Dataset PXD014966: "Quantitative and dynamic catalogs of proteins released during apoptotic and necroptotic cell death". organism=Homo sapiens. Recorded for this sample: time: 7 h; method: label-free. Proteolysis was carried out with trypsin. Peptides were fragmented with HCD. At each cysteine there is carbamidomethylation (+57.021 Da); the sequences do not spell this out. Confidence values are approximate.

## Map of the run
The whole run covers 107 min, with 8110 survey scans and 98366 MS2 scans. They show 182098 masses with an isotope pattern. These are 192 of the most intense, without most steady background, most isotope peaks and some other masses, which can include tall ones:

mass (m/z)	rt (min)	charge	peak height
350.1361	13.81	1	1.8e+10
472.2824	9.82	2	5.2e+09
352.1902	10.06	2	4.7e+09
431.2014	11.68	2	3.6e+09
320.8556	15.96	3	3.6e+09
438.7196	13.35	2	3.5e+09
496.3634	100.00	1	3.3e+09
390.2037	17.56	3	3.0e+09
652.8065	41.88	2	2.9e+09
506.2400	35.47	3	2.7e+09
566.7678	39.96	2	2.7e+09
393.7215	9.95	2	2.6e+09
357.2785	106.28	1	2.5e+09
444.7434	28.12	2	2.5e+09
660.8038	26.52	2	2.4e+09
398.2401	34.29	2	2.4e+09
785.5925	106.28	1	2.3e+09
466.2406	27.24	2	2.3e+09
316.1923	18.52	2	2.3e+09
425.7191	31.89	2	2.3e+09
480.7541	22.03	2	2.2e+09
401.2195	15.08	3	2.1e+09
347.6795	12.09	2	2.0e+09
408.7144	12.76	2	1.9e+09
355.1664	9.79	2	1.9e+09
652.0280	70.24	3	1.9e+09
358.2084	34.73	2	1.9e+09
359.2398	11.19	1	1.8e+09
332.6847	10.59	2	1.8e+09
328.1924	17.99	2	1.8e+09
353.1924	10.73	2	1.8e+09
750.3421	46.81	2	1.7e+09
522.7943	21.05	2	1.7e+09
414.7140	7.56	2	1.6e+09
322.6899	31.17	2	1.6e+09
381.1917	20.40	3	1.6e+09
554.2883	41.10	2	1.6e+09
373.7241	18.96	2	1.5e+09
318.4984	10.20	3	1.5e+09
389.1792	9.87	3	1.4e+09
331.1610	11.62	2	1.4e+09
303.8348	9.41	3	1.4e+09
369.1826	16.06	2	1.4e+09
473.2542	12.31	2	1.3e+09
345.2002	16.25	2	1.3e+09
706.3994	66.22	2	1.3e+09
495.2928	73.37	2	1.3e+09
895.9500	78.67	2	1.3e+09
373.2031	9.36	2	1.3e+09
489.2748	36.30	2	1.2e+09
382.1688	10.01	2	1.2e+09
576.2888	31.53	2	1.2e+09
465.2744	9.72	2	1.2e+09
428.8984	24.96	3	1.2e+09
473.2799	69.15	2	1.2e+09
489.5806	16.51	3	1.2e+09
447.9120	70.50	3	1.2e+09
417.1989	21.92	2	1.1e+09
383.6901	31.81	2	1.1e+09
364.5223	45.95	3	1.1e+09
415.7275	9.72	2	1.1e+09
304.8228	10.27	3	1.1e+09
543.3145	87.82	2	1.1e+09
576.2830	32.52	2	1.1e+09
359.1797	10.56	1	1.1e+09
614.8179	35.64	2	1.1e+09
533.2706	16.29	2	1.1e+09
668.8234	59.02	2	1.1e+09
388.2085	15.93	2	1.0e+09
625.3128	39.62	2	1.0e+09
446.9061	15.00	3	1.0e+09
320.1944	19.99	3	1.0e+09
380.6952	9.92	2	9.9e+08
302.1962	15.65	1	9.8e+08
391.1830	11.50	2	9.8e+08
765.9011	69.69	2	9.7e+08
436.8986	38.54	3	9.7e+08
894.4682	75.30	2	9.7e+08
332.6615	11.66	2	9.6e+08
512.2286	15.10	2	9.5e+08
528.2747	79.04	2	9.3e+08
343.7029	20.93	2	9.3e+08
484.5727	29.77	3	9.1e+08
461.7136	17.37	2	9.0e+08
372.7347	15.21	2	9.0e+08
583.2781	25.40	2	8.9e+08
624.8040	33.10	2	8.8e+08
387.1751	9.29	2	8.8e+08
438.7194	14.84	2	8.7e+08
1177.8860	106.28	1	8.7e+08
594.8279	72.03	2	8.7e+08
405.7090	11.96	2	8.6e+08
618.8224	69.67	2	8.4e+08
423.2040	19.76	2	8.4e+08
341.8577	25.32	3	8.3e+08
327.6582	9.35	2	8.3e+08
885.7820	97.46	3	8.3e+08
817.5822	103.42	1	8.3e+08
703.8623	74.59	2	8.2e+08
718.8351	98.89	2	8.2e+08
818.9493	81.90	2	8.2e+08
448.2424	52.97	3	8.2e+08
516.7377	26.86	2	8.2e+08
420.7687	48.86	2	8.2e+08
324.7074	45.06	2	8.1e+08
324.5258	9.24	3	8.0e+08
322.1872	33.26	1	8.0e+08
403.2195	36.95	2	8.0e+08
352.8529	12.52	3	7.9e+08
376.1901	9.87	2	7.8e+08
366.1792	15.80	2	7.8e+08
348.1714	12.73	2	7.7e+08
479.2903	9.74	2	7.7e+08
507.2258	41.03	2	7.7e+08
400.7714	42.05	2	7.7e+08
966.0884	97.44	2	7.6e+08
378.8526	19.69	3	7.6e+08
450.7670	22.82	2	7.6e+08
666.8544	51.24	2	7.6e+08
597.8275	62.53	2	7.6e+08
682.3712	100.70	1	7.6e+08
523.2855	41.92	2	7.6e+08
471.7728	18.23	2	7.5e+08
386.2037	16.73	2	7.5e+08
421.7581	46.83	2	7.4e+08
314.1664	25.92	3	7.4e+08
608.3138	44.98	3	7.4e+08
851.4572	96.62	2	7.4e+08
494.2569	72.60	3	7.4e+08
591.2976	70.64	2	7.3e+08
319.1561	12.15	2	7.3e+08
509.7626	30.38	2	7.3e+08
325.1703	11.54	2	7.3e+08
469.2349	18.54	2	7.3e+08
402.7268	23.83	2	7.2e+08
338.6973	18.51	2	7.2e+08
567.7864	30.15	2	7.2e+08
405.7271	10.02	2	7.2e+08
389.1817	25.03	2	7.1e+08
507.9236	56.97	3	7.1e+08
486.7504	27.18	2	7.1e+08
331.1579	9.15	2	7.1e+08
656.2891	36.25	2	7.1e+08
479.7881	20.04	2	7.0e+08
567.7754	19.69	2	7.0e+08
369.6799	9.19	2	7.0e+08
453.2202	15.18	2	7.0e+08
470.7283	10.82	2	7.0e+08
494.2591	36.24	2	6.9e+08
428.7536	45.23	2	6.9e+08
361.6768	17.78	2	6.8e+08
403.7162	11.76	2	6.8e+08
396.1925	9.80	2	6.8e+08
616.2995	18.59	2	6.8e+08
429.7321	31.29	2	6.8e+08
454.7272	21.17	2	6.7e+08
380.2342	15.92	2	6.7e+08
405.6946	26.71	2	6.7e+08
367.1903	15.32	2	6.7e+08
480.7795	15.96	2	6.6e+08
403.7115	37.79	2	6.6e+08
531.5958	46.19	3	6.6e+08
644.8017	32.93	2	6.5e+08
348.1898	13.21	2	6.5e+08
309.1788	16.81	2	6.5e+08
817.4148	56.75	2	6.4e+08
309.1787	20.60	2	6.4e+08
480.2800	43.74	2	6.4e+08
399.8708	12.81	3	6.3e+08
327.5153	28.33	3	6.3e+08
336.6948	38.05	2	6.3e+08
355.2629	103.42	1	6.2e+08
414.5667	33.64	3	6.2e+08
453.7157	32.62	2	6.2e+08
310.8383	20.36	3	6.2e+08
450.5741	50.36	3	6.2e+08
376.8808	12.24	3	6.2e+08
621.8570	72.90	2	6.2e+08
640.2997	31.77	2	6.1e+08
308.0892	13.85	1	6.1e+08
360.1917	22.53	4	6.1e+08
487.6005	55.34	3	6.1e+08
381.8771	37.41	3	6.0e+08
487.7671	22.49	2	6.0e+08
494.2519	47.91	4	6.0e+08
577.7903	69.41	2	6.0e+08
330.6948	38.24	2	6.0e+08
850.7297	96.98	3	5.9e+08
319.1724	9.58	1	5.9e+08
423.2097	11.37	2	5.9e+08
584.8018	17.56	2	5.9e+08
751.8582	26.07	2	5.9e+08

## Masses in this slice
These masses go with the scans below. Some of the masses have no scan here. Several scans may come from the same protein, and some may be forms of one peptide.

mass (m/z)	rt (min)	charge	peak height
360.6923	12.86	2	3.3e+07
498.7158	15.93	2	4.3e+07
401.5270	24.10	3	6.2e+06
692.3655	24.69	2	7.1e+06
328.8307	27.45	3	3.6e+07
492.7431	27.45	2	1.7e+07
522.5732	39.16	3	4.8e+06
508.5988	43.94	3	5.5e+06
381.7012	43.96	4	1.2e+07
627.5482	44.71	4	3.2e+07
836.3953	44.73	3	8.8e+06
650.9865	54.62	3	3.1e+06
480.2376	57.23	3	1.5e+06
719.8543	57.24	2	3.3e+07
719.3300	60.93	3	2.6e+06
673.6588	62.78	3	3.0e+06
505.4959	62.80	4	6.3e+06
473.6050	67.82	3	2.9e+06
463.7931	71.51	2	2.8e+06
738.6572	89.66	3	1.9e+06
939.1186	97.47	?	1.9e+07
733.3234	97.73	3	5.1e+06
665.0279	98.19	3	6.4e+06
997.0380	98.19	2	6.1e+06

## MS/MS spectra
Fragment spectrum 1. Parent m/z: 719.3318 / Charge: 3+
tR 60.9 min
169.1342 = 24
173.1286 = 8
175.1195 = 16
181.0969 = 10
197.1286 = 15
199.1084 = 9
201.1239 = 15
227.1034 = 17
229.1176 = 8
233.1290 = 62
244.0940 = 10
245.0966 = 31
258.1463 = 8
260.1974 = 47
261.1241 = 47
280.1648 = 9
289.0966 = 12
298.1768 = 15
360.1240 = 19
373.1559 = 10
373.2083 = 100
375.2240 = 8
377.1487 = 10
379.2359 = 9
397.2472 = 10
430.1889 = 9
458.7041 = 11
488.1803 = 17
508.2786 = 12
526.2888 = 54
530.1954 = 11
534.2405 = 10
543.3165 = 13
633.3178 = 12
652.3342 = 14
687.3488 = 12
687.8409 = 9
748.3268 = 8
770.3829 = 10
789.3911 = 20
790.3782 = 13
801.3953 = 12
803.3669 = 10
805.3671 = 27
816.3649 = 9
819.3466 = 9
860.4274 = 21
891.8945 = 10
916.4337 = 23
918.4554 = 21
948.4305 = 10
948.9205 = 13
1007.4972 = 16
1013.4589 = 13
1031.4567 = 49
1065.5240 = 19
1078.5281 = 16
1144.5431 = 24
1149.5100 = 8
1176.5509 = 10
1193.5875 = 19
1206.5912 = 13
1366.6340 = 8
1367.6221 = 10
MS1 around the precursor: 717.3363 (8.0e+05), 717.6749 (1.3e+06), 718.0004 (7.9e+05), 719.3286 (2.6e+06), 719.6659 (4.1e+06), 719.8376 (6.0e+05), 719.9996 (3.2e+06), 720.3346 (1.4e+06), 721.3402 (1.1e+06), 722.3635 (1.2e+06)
Hits:
1. PYLCQQCGAAFAHNYDLK - 90%
Labelled peaks: {"a2": 233.1290, "y2": 260.1974, "b2": 261.1241, "int(CGA)": 289.0966, "y3": 375.2240, "b4": 534.2405, "y5": 652.3342, "y6": 789.3911, "y14-NH3++": 803.3669, "y7": 860.4274, "y15++": 891.8945, "y16++": 948.4305, "y8": 1007.4972, "y9": 1078.5281, "y11": 1206.5912, "y12": 1366.6340}

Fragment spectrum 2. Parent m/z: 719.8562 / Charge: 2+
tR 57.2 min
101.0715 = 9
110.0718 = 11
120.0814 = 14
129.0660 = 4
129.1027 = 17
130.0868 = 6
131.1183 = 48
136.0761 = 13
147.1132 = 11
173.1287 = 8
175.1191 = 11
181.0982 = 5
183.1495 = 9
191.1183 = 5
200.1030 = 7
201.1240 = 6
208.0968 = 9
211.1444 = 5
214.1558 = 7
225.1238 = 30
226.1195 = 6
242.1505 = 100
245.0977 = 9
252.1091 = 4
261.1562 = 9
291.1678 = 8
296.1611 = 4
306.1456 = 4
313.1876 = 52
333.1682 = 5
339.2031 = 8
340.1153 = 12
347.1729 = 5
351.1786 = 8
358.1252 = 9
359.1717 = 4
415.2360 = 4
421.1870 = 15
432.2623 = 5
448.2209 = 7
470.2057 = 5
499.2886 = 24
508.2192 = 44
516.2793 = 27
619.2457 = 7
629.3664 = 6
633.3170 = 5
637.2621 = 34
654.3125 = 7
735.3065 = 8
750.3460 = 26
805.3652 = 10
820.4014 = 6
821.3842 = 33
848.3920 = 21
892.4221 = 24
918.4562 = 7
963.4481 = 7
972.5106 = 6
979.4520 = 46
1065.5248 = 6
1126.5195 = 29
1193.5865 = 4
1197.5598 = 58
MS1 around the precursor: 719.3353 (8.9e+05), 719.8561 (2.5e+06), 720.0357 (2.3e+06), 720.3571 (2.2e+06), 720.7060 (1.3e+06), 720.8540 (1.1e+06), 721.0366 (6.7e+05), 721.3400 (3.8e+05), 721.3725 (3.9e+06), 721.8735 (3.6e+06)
Hits:
1. LQAFSAAIESCNK - 99%
Labelled peaks: {"immonium Q": 101.0715, "immonium F": 120.0814, "y1-H2O": 129.1027, "y1-NH3": 130.0868, "y1": 147.1132, "int(QA)": 200.1030, "a2": 214.1558, "b2-NH3": 225.1238, "b2": 242.1505, "y2": 261.1562, "b3-NH3": 296.1611, "int(AFS)": 306.1456, "b3": 313.1876, "int(QAF)": 347.1729, "y3": 421.1870, "y4": 508.2192, "y5-H2O": 619.2457, "y5": 637.2621, "y12-H2O++": 654.3125, "y6": 750.3460, "y7": 821.3842, "y8": 892.4221, "y9": 979.4520, "y10": 1126.5195, "y11": 1197.5598}

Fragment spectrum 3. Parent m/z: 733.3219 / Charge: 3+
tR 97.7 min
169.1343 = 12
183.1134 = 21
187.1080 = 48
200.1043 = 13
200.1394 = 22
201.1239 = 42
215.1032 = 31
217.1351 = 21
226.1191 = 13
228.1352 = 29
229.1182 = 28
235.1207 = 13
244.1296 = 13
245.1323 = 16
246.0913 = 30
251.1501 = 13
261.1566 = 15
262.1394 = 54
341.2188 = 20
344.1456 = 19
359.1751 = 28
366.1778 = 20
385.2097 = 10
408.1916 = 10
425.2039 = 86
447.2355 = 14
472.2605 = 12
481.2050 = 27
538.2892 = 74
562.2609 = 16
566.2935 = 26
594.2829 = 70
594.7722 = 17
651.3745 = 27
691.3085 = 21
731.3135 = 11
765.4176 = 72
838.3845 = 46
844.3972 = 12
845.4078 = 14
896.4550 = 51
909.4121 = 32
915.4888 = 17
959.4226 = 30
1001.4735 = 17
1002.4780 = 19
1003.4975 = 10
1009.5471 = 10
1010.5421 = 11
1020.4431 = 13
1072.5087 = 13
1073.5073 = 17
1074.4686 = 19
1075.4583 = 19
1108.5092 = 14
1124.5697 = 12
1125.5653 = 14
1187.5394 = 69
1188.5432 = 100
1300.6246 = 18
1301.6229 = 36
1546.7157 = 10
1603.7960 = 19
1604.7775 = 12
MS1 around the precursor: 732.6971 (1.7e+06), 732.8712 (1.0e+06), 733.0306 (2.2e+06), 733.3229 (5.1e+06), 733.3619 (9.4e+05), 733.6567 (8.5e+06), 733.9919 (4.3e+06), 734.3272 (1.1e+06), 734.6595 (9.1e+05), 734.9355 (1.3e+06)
Hits:
1. DVLGMAQDEMAQAFEDWNK - 99%
Labelled peaks: {"a2": 187.1080, "b2": 215.1032, "y2-NH3": 244.1296, "y2": 261.1566, "b4": 385.2097, "y3": 447.2355, "y4": 562.2609, "y5": 691.3085, "y6": 838.3845, "y7": 909.4121, "b9": 959.4226, "y8-NH3": 1020.4431, "y9": 1108.5092}
Another precursor seems to contribute: LDDIHPFYADLMNILYDK (3+), giving b2 229.1182, y2 262.1394, b3 344.1456, y3 425.2039, y4 538.2892, y5 651.3745, y6 765.4176, y7 896.4550, b8 1001.4735, y8 1009.5471, b9 1072.5087, y9 1124.5697, b10 1187.5394, b11 1300.6246

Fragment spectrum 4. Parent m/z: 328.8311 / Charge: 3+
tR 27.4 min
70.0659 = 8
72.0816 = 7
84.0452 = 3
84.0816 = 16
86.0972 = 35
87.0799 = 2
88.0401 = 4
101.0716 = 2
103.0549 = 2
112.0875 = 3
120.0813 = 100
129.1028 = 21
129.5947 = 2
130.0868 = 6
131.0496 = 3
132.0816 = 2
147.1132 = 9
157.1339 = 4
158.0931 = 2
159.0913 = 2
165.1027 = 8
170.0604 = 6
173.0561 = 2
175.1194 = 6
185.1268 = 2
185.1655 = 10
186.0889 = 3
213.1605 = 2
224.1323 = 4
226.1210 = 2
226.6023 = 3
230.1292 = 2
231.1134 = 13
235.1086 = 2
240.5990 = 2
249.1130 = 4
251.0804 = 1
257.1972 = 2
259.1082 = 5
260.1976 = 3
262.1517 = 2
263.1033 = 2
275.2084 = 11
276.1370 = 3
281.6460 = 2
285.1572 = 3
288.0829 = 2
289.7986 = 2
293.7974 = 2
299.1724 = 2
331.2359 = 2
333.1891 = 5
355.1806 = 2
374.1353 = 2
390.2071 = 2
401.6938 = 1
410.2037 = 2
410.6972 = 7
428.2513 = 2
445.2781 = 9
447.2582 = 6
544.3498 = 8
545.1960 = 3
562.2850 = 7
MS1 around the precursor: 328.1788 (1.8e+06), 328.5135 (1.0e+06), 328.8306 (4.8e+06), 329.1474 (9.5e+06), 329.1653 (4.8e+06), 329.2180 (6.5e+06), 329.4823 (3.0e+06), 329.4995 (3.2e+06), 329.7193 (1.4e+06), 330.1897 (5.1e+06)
Hits:
1. FQFDGDKK - 99%
Labelled peaks: {"immonium Q-NH3": 84.0452, "immonium K-NH3": 84.0816, "immonium D": 88.0401, "immonium Q": 101.0716, "immonium F": 120.0813, "y1-H2O": 129.1028, "y2-NH3++": 129.5947, "y1-NH3": 130.0868, "y1": 147.1132, "int(DG)": 173.0561, "y4++": 224.1323, "int(FD-CO)": 235.1086, "y2-H2O": 257.1972, "b2-NH3": 259.1082, "int(FD)": 263.1033, "y2": 275.2084, "b2": 276.1370, "y5++": 281.6460, "int(DGD)": 288.0829, "y6++": 355.1806, "y7-H2O++": 410.2037, "y7-NH3++": 410.6972, "y4": 447.2582, "y5": 562.2850}

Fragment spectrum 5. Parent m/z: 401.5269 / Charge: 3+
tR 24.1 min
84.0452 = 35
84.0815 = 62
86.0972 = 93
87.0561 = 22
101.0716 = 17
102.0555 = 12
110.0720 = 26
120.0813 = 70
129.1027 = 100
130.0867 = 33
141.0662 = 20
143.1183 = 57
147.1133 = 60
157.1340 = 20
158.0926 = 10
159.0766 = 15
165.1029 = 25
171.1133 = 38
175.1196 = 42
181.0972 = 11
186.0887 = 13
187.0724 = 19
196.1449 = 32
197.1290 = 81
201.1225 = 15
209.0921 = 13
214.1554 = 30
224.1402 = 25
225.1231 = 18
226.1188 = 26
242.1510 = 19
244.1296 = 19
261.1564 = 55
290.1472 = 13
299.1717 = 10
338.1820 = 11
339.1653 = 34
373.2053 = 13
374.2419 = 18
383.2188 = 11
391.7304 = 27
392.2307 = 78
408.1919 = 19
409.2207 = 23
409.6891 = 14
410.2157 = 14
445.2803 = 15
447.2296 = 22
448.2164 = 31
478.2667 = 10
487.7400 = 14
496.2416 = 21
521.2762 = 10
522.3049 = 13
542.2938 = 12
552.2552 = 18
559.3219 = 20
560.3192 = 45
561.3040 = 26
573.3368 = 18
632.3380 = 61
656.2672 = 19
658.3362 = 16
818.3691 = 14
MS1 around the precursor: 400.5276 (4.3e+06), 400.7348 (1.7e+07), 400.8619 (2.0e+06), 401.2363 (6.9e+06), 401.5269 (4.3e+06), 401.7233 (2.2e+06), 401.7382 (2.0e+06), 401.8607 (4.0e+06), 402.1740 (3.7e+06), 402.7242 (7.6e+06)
Hits:
1. VGEVCHITCK - 95%
Labelled peaks: {"immonium E-H2O": 84.0452, "immonium K-NH3": 84.0815, "immonium L/I": 86.0972, "immonium E": 102.0555, "immonium H": 110.0720, "a2": 129.1027, "y1-NH3": 130.0867, "y1": 147.1133, "y3": 408.1919, "y6++": 409.6891, "y4": 521.2762, "y9++": 552.2552, "y5": 658.3362, "y6": 818.3691}

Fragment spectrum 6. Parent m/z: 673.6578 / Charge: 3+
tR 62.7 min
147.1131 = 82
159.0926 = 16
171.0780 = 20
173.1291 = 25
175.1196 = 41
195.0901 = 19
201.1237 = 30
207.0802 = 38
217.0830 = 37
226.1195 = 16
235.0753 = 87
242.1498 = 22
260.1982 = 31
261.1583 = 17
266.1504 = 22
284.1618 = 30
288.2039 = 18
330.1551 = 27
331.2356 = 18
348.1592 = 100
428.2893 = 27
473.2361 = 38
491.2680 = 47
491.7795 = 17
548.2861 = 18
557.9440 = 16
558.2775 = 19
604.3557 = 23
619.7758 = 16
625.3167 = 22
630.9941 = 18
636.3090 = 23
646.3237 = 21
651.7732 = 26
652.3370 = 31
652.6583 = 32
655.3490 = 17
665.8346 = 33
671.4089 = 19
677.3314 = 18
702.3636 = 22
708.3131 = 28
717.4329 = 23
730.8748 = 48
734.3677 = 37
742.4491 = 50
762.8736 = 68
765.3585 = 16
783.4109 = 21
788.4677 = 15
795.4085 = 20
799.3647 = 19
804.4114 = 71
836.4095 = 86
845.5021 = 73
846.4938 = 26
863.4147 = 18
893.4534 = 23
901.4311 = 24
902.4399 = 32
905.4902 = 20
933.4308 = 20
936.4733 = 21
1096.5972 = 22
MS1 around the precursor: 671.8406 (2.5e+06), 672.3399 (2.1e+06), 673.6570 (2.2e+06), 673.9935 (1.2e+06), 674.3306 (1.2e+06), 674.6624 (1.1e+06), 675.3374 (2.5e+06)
Hits:
1. M[Oxidation]SIFGHSM[Oxidation]GGHGALICALK - 99%
Labelled peaks: {"y1": 147.1131, "b2-CH4SO": 171.0780, "int(SI-CO)": 173.1291, "int(GH)": 195.0901, "int(SI)": 201.1237, "a2": 207.0802, "b2": 235.0753, "int(GAL)": 242.1498, "y2": 260.1982, "int(IF)": 261.1583, "b3-CH4SO": 284.1618, "y3": 331.2356, "b3": 348.1592, "y4": 491.2680, "y9++": 491.7795, "y16+++": 557.9440, "y16+++ M+1": 558.2775, "y5": 604.3557, "b13++": 651.7732, "y13++": 665.8346, "y14-CH4SO++": 702.3636, "b14++": 708.3131, "y6": 717.4329, "y15-CH4SO++": 730.8748, "y14++": 734.3677, "y15++": 762.8736, "y7": 788.4677, "y16-CH4SO++": 804.4114, "y16++": 836.4095, "y8": 845.5021, "y18++": 936.4733, "y11": 1096.5972}

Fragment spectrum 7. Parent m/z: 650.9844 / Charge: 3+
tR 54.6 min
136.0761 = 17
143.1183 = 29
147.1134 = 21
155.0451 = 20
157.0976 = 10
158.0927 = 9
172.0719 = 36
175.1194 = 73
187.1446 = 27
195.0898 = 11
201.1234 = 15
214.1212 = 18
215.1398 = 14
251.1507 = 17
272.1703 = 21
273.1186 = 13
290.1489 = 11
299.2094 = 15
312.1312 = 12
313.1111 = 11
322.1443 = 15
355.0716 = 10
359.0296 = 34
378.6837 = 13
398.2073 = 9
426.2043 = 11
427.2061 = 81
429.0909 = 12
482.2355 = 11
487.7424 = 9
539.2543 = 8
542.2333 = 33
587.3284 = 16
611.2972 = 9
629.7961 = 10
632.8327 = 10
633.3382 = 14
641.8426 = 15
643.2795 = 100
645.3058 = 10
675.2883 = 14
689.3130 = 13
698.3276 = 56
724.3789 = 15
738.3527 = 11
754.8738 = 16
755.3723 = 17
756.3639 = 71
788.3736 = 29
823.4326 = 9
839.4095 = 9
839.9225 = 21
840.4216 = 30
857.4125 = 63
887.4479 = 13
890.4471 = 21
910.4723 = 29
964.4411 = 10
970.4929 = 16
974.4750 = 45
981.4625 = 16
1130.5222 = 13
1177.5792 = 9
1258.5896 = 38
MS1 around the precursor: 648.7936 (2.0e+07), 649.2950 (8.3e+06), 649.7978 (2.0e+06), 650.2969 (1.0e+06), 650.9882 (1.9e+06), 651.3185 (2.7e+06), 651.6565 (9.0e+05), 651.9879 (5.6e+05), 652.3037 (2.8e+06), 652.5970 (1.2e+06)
Hits:
1. GNTGIIHGACLTLTDHDR - 99%
Labelled peaks: {"b2-NH3": 155.0451, "y1-NH3": 158.0927, "b2": 172.0719, "y1": 175.1194, "int(LT-CO)": 187.1446, "int(HG)": 195.0898, "int(LT)": 215.1398, "int(IH)": 251.1507, "b3": 273.1186, "y2": 290.1489, "b4-H2O": 312.1312, "b4-NH3": 313.1111, "y5++": 322.1443, "y6++": 378.6837, "b5-NH3": 426.2043, "y3": 427.2061, "y4": 542.2333, "y11++": 629.7961, "y5": 643.2795, "prec-NH3+++": 645.3058, "y12-H2O++": 689.3130, "y12++": 698.3276, "y6-H2O": 738.3527, "y13++": 754.8738, "y13++ M+1": 755.3723, "y6": 756.3639, "y7-H2O": 839.4095, "y15++": 839.9225, "y15++ M+1": 840.4216, "y7": 857.4125, "y16++": 890.4471, "b10-NH3": 964.4411, "y8": 970.4929, "b10": 981.4625, "y9": 1130.5222, "b12-H2O": 1177.5792, "y11": 1258.5896}
Another precursor seems to contribute: GVGISVLEM[Oxidation]SHR (2+), giving b2 157.0976, b3 214.1212, y5 675.2883, y6 788.3736, y7 887.4479, y8 974.4750

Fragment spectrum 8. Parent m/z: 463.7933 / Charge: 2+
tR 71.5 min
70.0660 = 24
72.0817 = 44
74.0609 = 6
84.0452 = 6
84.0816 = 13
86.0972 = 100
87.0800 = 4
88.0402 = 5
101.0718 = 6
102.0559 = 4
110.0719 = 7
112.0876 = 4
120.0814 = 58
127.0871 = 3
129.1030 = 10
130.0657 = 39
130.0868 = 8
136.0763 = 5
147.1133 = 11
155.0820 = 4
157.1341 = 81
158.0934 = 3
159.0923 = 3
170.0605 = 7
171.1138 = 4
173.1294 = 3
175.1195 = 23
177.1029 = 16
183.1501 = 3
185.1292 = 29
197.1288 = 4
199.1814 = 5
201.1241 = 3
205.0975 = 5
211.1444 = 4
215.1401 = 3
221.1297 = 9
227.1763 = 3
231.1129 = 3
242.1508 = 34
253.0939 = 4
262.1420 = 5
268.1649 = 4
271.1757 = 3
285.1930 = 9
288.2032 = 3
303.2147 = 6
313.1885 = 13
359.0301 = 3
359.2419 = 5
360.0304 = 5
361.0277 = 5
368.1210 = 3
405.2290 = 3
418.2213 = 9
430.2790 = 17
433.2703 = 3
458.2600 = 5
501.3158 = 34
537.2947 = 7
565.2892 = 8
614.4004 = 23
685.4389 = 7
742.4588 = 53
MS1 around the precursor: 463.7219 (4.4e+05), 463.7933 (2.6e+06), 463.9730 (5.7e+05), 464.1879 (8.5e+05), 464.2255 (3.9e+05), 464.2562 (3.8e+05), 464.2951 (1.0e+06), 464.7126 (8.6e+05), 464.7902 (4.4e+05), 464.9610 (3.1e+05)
Hits:
1. ALGALAAALR - 99%
Labelled peaks: {"immonium L/I": 86.0972, "immonium R-NH3": 112.0876, "a2": 157.1341, "y1-NH3": 158.0934, "int(LG)": 171.1138, "y1": 175.1195, "b2": 185.1292, "b3": 242.1508, "y2-NH3": 271.1757, "a4": 285.1930, "y2": 288.2032, "b4": 313.1885, "y3": 359.2419, "y4": 430.2790, "y5": 501.3158, "y6": 614.4004, "y7": 685.4389, "y8": 742.4588}

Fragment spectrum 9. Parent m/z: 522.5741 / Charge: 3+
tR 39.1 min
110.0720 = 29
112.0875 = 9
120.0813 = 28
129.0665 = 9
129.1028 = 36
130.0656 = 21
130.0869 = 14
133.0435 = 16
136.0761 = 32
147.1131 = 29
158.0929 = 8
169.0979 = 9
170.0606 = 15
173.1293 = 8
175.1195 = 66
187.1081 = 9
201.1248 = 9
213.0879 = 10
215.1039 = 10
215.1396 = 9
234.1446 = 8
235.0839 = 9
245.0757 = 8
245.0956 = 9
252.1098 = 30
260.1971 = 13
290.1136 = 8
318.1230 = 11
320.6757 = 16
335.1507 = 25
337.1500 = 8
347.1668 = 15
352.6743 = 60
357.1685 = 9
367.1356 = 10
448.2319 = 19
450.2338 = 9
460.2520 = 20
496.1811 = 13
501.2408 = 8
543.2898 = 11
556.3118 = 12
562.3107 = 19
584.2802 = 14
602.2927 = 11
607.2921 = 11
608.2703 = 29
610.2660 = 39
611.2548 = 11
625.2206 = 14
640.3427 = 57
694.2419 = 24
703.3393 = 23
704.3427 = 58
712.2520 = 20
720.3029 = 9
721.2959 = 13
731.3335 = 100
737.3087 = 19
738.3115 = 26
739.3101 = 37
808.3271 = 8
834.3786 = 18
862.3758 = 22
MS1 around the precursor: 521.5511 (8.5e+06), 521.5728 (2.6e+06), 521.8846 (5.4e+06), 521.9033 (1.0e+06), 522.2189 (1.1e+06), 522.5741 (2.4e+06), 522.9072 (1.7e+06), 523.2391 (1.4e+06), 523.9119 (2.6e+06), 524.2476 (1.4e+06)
Hits:
1. REGTGTEMPM[Oxidation]IGDR - 99%
Labelled peaks: {"immonium R-NH3": 112.0875, "y1-NH3": 158.0929, "y1": 175.1195, "y6-CH4SO++": 320.6757, "y3": 347.1668, "y6++": 352.6743, "b7-H2O++": 357.1685, "y4": 460.2520, "b5": 501.2408, "y5-CH4SO": 543.2898, "b6-H2O": 584.2802, "b6": 602.2927, "y5": 607.2921, "y6-CH4SO": 640.3427, "a7": 703.3393, "y6": 704.3427, "b7": 731.3335, "a8": 834.3786, "b8": 862.3758}
Another precursor seems to contribute: NHDEESLECLCR (3+), giving b2 252.1098, y2 335.1507, b3 367.1356, y3 448.2319, b4 496.1811, y4 608.2703, b5 625.2206, b6 712.2520, y5 737.3087

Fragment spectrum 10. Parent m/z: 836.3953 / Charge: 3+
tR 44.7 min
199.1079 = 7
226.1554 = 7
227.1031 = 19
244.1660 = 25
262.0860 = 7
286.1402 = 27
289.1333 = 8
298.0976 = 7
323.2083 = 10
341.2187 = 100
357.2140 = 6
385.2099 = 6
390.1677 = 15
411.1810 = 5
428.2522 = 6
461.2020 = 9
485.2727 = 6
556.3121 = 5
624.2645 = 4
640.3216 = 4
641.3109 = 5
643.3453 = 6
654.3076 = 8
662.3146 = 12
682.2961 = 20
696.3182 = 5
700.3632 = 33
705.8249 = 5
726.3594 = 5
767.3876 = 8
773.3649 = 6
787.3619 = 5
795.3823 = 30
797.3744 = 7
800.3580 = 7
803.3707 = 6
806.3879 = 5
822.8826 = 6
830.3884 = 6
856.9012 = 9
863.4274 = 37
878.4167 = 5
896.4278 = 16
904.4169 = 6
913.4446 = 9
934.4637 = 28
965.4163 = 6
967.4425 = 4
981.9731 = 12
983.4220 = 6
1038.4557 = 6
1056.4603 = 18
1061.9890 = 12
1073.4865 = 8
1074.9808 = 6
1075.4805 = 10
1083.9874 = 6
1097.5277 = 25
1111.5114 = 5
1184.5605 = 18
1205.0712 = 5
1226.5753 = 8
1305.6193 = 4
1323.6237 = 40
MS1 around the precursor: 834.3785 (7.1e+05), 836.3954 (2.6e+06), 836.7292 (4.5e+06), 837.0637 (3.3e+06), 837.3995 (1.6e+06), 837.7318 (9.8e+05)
Hits:
1. VGEVCHITCKPEYAYGSAGSPPK - 99%
Labelled peaks: {"int(PE-CO)": 199.1079, "y2-H2O": 226.1554, "int(PE)": 227.1031, "y2": 244.1660, "int(TC)": 262.0860, "b3": 286.1402, "int(CK)": 289.1333, "int(CH)": 298.0976, "y3-H2O": 323.2083, "y3": 341.2187, "a4": 357.2140, "b4": 385.2099, "int(PEY)": 390.1677, "int(CHI)": 411.1810, "y4": 428.2522, "int(PEYA)": 461.2020, "y5": 485.2727, "y6": 556.3121, "int(PEYAY)": 624.2645, "b11++": 641.3109, "y7": 643.3453, "a6": 654.3076, "y13++": 662.3146, "b6": 682.2961, "y8": 700.3632, "b12++": 705.8249, "y14++": 726.3594, "a7": 767.3876, "b13++": 787.3619, "b7": 795.3823, "y15-H2O++": 797.3744, "y22+++": 803.3707, "b14++": 822.8826, "prec-H2O+++": 830.3884, "y16++": 856.9012, "y9": 863.4274, "b8-H2O": 878.4167, "b8": 896.4278, "b15++": 904.4169, "y17++": 913.4446, "y10": 934.4637, "b17-H2O++": 967.4425, "y18++": 981.9731, "b9-H2O": 1038.4557, "b9": 1056.4603, "y19++": 1061.9890, "b20-H2O++": 1074.9808, "b20-NH3++": 1075.4805, "b20++": 1083.9874, "y11": 1097.5277, "b10": 1184.5605, "y12": 1226.5753, "y13-H2O": 1305.6193, "y13": 1323.6237}

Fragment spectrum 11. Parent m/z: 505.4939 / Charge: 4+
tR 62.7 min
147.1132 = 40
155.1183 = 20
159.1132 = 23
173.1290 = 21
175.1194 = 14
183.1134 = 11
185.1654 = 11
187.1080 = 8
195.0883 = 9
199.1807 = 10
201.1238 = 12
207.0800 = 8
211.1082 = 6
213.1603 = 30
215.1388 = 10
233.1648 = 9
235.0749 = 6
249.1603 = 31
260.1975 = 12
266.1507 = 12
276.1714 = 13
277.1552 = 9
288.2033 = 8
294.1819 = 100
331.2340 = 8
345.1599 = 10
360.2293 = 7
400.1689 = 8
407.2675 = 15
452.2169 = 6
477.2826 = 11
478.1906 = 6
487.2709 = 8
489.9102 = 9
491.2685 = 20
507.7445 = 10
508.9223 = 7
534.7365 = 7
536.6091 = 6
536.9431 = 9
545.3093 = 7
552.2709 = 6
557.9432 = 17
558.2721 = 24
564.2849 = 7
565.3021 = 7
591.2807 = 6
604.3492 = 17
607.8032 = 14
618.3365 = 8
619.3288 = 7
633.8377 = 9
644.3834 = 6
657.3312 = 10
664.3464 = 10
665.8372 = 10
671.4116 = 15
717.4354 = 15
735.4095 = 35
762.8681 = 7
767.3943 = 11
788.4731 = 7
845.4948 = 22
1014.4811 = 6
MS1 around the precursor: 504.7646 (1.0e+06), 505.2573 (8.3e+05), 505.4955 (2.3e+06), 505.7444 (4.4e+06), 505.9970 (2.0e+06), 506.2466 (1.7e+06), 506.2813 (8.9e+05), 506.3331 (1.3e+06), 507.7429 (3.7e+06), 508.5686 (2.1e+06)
Same neutral mass as scan 6, in a different charge state and at about the same time. Recurring here: scan 6's y4, y5, y6, y7, y8, y13++, y15++ and y16+++.
Hits:
1. M[Oxidation]SIFGHSM[Oxidation]GGHGALICALK - 99%
Labelled peaks: {"y1": 147.1132, "a2": 207.0800, "b2": 235.0749, "y2": 260.1975, "y3": 331.2340, "b6++": 345.1599, "y14+++": 489.9102, "y4": 491.2685, "y15+++": 508.9223, "y16+++": 557.9432, "y5": 604.3492, "y13-CH4SO++": 633.8377, "y13-NH3++": 657.3312, "y13++": 665.8372, "y6": 717.4354, "y15++": 762.8681, "y7": 788.4731, "y8": 845.4948}

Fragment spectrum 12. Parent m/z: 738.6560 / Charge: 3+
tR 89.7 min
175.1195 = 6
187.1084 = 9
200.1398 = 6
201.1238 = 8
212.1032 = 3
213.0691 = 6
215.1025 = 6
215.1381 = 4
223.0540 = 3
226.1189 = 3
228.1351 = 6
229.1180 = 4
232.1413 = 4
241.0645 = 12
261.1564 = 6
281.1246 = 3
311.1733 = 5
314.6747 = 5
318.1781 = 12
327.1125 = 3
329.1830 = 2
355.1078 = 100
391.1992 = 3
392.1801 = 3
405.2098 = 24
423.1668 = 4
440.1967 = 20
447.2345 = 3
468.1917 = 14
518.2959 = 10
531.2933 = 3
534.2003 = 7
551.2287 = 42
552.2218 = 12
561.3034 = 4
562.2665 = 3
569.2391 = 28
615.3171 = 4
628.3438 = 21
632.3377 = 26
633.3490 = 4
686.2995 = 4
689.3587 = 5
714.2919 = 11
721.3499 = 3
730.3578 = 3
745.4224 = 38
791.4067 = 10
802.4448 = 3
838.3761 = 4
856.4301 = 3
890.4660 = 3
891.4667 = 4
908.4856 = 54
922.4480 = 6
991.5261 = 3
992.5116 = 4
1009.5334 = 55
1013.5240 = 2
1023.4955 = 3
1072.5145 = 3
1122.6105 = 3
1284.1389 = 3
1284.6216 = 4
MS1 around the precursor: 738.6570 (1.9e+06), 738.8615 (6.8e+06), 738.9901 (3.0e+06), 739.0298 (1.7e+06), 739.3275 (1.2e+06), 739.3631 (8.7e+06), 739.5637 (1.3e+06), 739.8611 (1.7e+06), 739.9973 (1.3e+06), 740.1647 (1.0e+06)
Relative to scan 3, the neutral mass is about 16.00 Da heavier. Recurring here: scan 3's b2, y2, y3, y4 and y6.
Hits:
1. DVLGMAQDEM[Oxidation]AQAFEDWNK - 65%
2. DVLGM[Oxidation]AQDEMAQAFEDWNK - 25%
Labelled peaks (first sequence): {"a2": 187.1084, "b2": 215.1025, "y2": 261.1564, "y3": 447.2345, "y4": 562.2665, "y6": 838.3761}
Another precursor seems to contribute: DLYANTVLSGGTTMYPGIADR (3+), giving y1 175.1195, b2 229.1180, b3 392.1801, y5 531.2933, y6 628.3438, y7 791.4067, b8 890.4660, y8 922.4480, y9 1023.4955

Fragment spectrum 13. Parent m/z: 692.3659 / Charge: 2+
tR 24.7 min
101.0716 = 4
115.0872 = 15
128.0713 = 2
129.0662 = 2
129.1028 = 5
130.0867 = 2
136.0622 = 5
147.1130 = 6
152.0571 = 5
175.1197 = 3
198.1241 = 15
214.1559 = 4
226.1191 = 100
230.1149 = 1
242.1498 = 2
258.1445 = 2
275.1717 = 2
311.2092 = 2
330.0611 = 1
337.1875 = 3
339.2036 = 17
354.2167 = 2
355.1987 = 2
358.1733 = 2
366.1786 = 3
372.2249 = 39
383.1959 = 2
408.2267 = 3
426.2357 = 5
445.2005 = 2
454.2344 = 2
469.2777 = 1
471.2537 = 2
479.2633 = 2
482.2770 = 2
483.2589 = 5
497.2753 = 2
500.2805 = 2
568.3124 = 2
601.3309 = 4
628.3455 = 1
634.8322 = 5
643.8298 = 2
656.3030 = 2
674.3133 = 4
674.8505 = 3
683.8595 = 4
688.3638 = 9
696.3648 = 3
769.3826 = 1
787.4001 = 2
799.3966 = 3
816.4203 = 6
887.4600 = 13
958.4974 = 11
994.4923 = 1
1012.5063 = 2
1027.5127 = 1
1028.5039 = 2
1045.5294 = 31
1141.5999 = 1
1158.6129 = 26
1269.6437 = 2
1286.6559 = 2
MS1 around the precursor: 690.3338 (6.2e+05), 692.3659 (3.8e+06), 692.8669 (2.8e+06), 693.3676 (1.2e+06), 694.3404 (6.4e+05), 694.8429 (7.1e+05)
Hits:
1. PQISAAQSTQPQK - 99%
Labelled peaks: {"immonium Q": 101.0716, "y1-H2O": 129.1028, "y1-NH3": 130.0867, "y1": 147.1130, "a2": 198.1241, "int(QI-CO)": 214.1559, "b2": 226.1191, "int(TQ)": 230.1149, "int(QI)": 242.1498, "y2-NH3": 258.1445, "y2": 275.1717, "a3": 311.2092, "b3": 339.2036, "y3-H2O": 354.2167, "y3-NH3": 355.1987, "int(SAAQ)": 358.1733, "y3": 372.2249, "b4-H2O": 408.2267, "b4": 426.2357, "a5": 469.2777, "b5-H2O": 479.2633, "y4-NH3": 483.2589, "b5": 497.2753, "y4": 500.2805, "b6": 568.3124, "y5": 601.3309, "y12-H2O++": 634.8322, "prec-NH3++": 683.8595, "y6": 688.3638, "b7": 696.3648, "y7-NH3": 799.3966, "y7": 816.4203, "y8": 887.4600, "y9": 958.4974, "b10-H2O": 994.4923, "b10": 1012.5063, "y10-H2O": 1027.5127, "y10-NH3": 1028.5039, "y10": 1045.5294, "y11": 1158.6129, "y12-NH3": 1269.6437}

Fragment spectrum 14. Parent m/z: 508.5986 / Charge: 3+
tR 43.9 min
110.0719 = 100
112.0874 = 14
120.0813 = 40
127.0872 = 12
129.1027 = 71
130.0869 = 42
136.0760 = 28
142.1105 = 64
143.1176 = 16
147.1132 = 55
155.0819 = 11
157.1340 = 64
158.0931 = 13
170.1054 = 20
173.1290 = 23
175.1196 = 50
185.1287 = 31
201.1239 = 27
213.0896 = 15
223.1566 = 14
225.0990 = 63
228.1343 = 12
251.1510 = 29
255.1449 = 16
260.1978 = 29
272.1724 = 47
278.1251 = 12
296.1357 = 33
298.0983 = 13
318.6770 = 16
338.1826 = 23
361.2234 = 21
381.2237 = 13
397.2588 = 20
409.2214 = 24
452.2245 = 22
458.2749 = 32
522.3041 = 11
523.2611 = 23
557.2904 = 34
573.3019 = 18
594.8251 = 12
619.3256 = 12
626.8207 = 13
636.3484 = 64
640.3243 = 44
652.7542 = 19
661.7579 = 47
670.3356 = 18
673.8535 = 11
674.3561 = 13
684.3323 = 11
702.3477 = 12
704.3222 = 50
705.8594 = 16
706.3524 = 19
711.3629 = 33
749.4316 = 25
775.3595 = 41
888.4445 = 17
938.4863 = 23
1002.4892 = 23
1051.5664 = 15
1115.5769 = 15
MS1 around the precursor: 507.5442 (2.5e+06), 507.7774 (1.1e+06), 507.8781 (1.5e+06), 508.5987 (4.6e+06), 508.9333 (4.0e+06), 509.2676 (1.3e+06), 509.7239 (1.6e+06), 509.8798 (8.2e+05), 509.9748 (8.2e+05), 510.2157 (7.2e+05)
Hits:
1. LASHLNLAM[Oxidation]CHLK - 99%
Labelled peaks: {"immonium H": 110.0719, "y1-H2O": 129.1027, "y1-NH3": 130.0869, "y1": 147.1132, "a2": 157.1340, "b2": 185.1287, "int(HL-CO)": 223.1566, "int(SH)": 225.0990, "int(LN)": 228.1343, "int(HL)": 251.1510, "y2": 260.1978, "int(ASH-H2O)": 278.1251, "int(ASH)": 296.1357, "int(CH)": 298.0983, "b6++": 318.6770, "int(SHL)": 338.1826, "a4": 381.2237, "y3": 397.2588, "b4": 409.2214, "int(SHLN)": 452.2245, "b5": 522.3041, "y4": 557.2904, "y10-CH4SO++": 594.8251, "b6-NH3": 619.3256, "y10++": 626.8207, "b6": 636.3484, "y5-CH4SO": 640.3243, "y11++": 670.3356, "y12-CH4SO++": 673.8535, "y12-CH4SO++ M+1": 674.3561, "y5": 704.3222, "y12++": 705.8594, "y6-CH4SO": 711.3629, "b7": 749.4316, "y6": 775.3595, "y7": 888.4445, "y8-CH4SO": 938.4863, "y8": 1002.4892, "y9": 1115.5769}

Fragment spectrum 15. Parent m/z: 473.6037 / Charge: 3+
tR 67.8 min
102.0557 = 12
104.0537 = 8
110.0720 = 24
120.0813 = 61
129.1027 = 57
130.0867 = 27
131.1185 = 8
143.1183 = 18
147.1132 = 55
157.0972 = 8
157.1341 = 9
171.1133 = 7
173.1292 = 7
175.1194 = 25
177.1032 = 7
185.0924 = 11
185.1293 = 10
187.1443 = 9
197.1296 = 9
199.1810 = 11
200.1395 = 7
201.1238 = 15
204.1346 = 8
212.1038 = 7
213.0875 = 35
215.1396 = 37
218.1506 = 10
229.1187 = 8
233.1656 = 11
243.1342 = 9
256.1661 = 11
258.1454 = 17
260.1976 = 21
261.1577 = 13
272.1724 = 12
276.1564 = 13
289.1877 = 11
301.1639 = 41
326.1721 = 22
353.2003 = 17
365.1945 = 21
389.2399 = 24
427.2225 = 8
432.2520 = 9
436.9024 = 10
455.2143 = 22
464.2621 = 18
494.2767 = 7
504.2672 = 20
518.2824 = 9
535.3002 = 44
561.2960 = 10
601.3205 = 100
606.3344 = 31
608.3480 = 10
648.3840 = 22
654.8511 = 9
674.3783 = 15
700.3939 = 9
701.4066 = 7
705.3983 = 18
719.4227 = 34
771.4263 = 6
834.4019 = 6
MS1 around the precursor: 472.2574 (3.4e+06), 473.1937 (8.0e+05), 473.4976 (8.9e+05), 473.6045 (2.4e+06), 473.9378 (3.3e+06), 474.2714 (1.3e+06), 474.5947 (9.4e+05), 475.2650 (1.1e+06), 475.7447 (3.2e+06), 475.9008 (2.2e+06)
Hits:
1. LNHVAIAVPDLEK - 99%
Labelled peaks: {"immonium E": 102.0557, "immonium H": 110.0720, "y1-H2O": 129.1027, "y1-NH3": 130.0867, "int(VA-CO)": 143.1183, "y1": 147.1132, "int(AI-CO)": 157.1341, "int(VA)": 171.1133, "int(PD-CO)": 185.0924, "int(AI)": 185.1293, "int(VP)": 197.1296, "a2": 200.1395, "int(DL-CO)": 201.1238, "int(PD)": 213.0875, "int(LE-CO)": 215.1396, "int(DL)": 229.1187, "int(LE)": 243.1342, "int(AIA)": 256.1661, "y2-H2O": 258.1454, "y2": 276.1564, "y5++": 301.1639, "int(PDL)": 326.1721, "b3": 365.1945, "y3": 389.2399, "int(PDLE)": 455.2143, "b4": 464.2621, "y4": 504.2672, "b5": 535.3002, "y5": 601.3205, "b6": 648.3840, "y6": 700.3939, "b7-H2O": 701.4066, "b7": 719.4227, "y7": 771.4263}

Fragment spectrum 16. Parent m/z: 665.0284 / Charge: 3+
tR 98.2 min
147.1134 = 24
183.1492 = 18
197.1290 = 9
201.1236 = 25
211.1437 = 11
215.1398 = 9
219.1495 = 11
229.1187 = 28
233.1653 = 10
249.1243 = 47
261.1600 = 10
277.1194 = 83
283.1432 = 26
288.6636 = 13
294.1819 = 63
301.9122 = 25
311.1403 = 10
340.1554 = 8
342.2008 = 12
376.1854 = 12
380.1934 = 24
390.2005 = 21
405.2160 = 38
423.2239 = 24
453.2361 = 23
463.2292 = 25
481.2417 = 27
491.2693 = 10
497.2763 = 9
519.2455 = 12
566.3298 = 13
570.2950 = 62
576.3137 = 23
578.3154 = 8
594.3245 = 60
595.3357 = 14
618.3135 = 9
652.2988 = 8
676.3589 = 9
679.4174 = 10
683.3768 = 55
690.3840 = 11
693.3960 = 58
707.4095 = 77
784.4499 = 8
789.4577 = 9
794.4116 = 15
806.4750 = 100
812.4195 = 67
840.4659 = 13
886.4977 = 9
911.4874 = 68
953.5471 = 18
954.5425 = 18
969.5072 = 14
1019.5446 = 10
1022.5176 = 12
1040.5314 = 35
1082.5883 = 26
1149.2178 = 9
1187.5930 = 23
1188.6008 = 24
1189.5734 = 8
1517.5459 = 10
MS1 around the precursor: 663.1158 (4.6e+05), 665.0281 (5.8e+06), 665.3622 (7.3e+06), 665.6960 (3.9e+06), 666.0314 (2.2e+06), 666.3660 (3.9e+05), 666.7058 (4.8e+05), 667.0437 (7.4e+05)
Hits:
1. IPPNATLVFEVELFEFK - 99%
Labelled peaks: {"y1": 147.1134, "a2": 183.1492, "int(TL-H2O)": 197.1290, "int(EV-CO)": 201.1236, "b2": 211.1437, "int(TL)": 215.1398, "int(EV)": 229.1187, "int(LF-CO)": 233.1653, "int(FE-CO)": 249.1243, "int(LF)": 261.1600, "int(FE)": 277.1194, "y2": 294.1819, "int(VEL)": 342.2008, "int(VFE)": 376.1854, "int(PPNA)": 380.1934, "int(ELF)": 390.2005, "b4-NH3": 405.2160, "y3": 423.2239, "int(PPNAT)": 481.2417, "int(ELFE)": 519.2455, "a6": 566.3298, "y4": 570.2950, "b6-H2O": 576.3137, "b6": 594.3245, "a7": 679.4174, "y5": 683.3768, "b7-NH3": 690.3840, "b7": 707.4095, "b8-NH3": 789.4577, "y6-H2O": 794.4116, "b8": 806.4750, "y6": 812.4195, "y7": 911.4874, "b9": 953.5471, "b9 M+1": 954.5425, "y8-H2O": 1022.5176, "y8": 1040.5314, "b10": 1082.5883, "y9": 1187.5930, "y9 M+1": 1188.6008}

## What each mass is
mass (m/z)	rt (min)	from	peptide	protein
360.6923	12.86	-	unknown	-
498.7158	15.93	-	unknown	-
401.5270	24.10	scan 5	VGEVCHITCK	FKBP4
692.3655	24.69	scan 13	PQISAAQSTQPQK	UBAP2
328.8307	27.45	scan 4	FQFDGDKK	PGD
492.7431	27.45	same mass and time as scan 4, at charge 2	FQFDGDKK	PGD
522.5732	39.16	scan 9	REGTGTEMPM[Oxidation]IGDR	FKBP4
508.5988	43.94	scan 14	LASHLNLAM[Oxidation]CHLK	FKBP4
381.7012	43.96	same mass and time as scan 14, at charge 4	LASHLNLAM[Oxidation]CHLK	FKBP4
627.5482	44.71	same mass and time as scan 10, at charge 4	VGEVCHITCKPEYAYGSAGSPPK	FKBP4
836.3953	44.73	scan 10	VGEVCHITCKPEYAYGSAGSPPK	FKBP4
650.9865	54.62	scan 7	GNTGIIHGACLTLTDHDR	TRAPPC8
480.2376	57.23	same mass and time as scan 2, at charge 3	LQAFSAAIESCNK	FKBP4
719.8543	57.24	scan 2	LQAFSAAIESCNK	FKBP4
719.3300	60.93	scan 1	PYLCQQCGAAFAHNYDLK	ZBTB7A
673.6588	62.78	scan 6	M[Oxidation]SIFGHSM[Oxidation]GGHGALICALK	ESD
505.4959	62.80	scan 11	M[Oxidation]SIFGHSM[Oxidation]GGHGALICALK	ESD
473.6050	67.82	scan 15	LNHVAIAVPDLEK	MCEE
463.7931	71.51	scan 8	ALGALAAALR	OAS3
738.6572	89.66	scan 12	DVLGMAQDEM[Oxidation]AQAFEDWNK (site uncertain)	PGD
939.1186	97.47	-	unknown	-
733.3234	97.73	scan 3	DVLGMAQDEMAQAFEDWNK	PGD
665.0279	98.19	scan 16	IPPNATLVFEVELFEFK	FKBP4
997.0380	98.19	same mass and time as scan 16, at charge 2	IPPNATLVFEVELFEFK	FKBP4

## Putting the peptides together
- Scans 2, 5, 9, 10, 14 and 16: 6 peptides of Peptidyl-prolyl cis-trans isomerase FKBP4 (FKBP4, Q02790). These scans cover residues 39-52, 99-138 and 319-344 of its 459 residues.
- Scans 3, 4 and 12: 2 peptides of 6-phosphogluconate dehydrogenase, decarboxylating (PGD, P52209). These scans cover residues 207-225 and 310-317 of its 483 residues.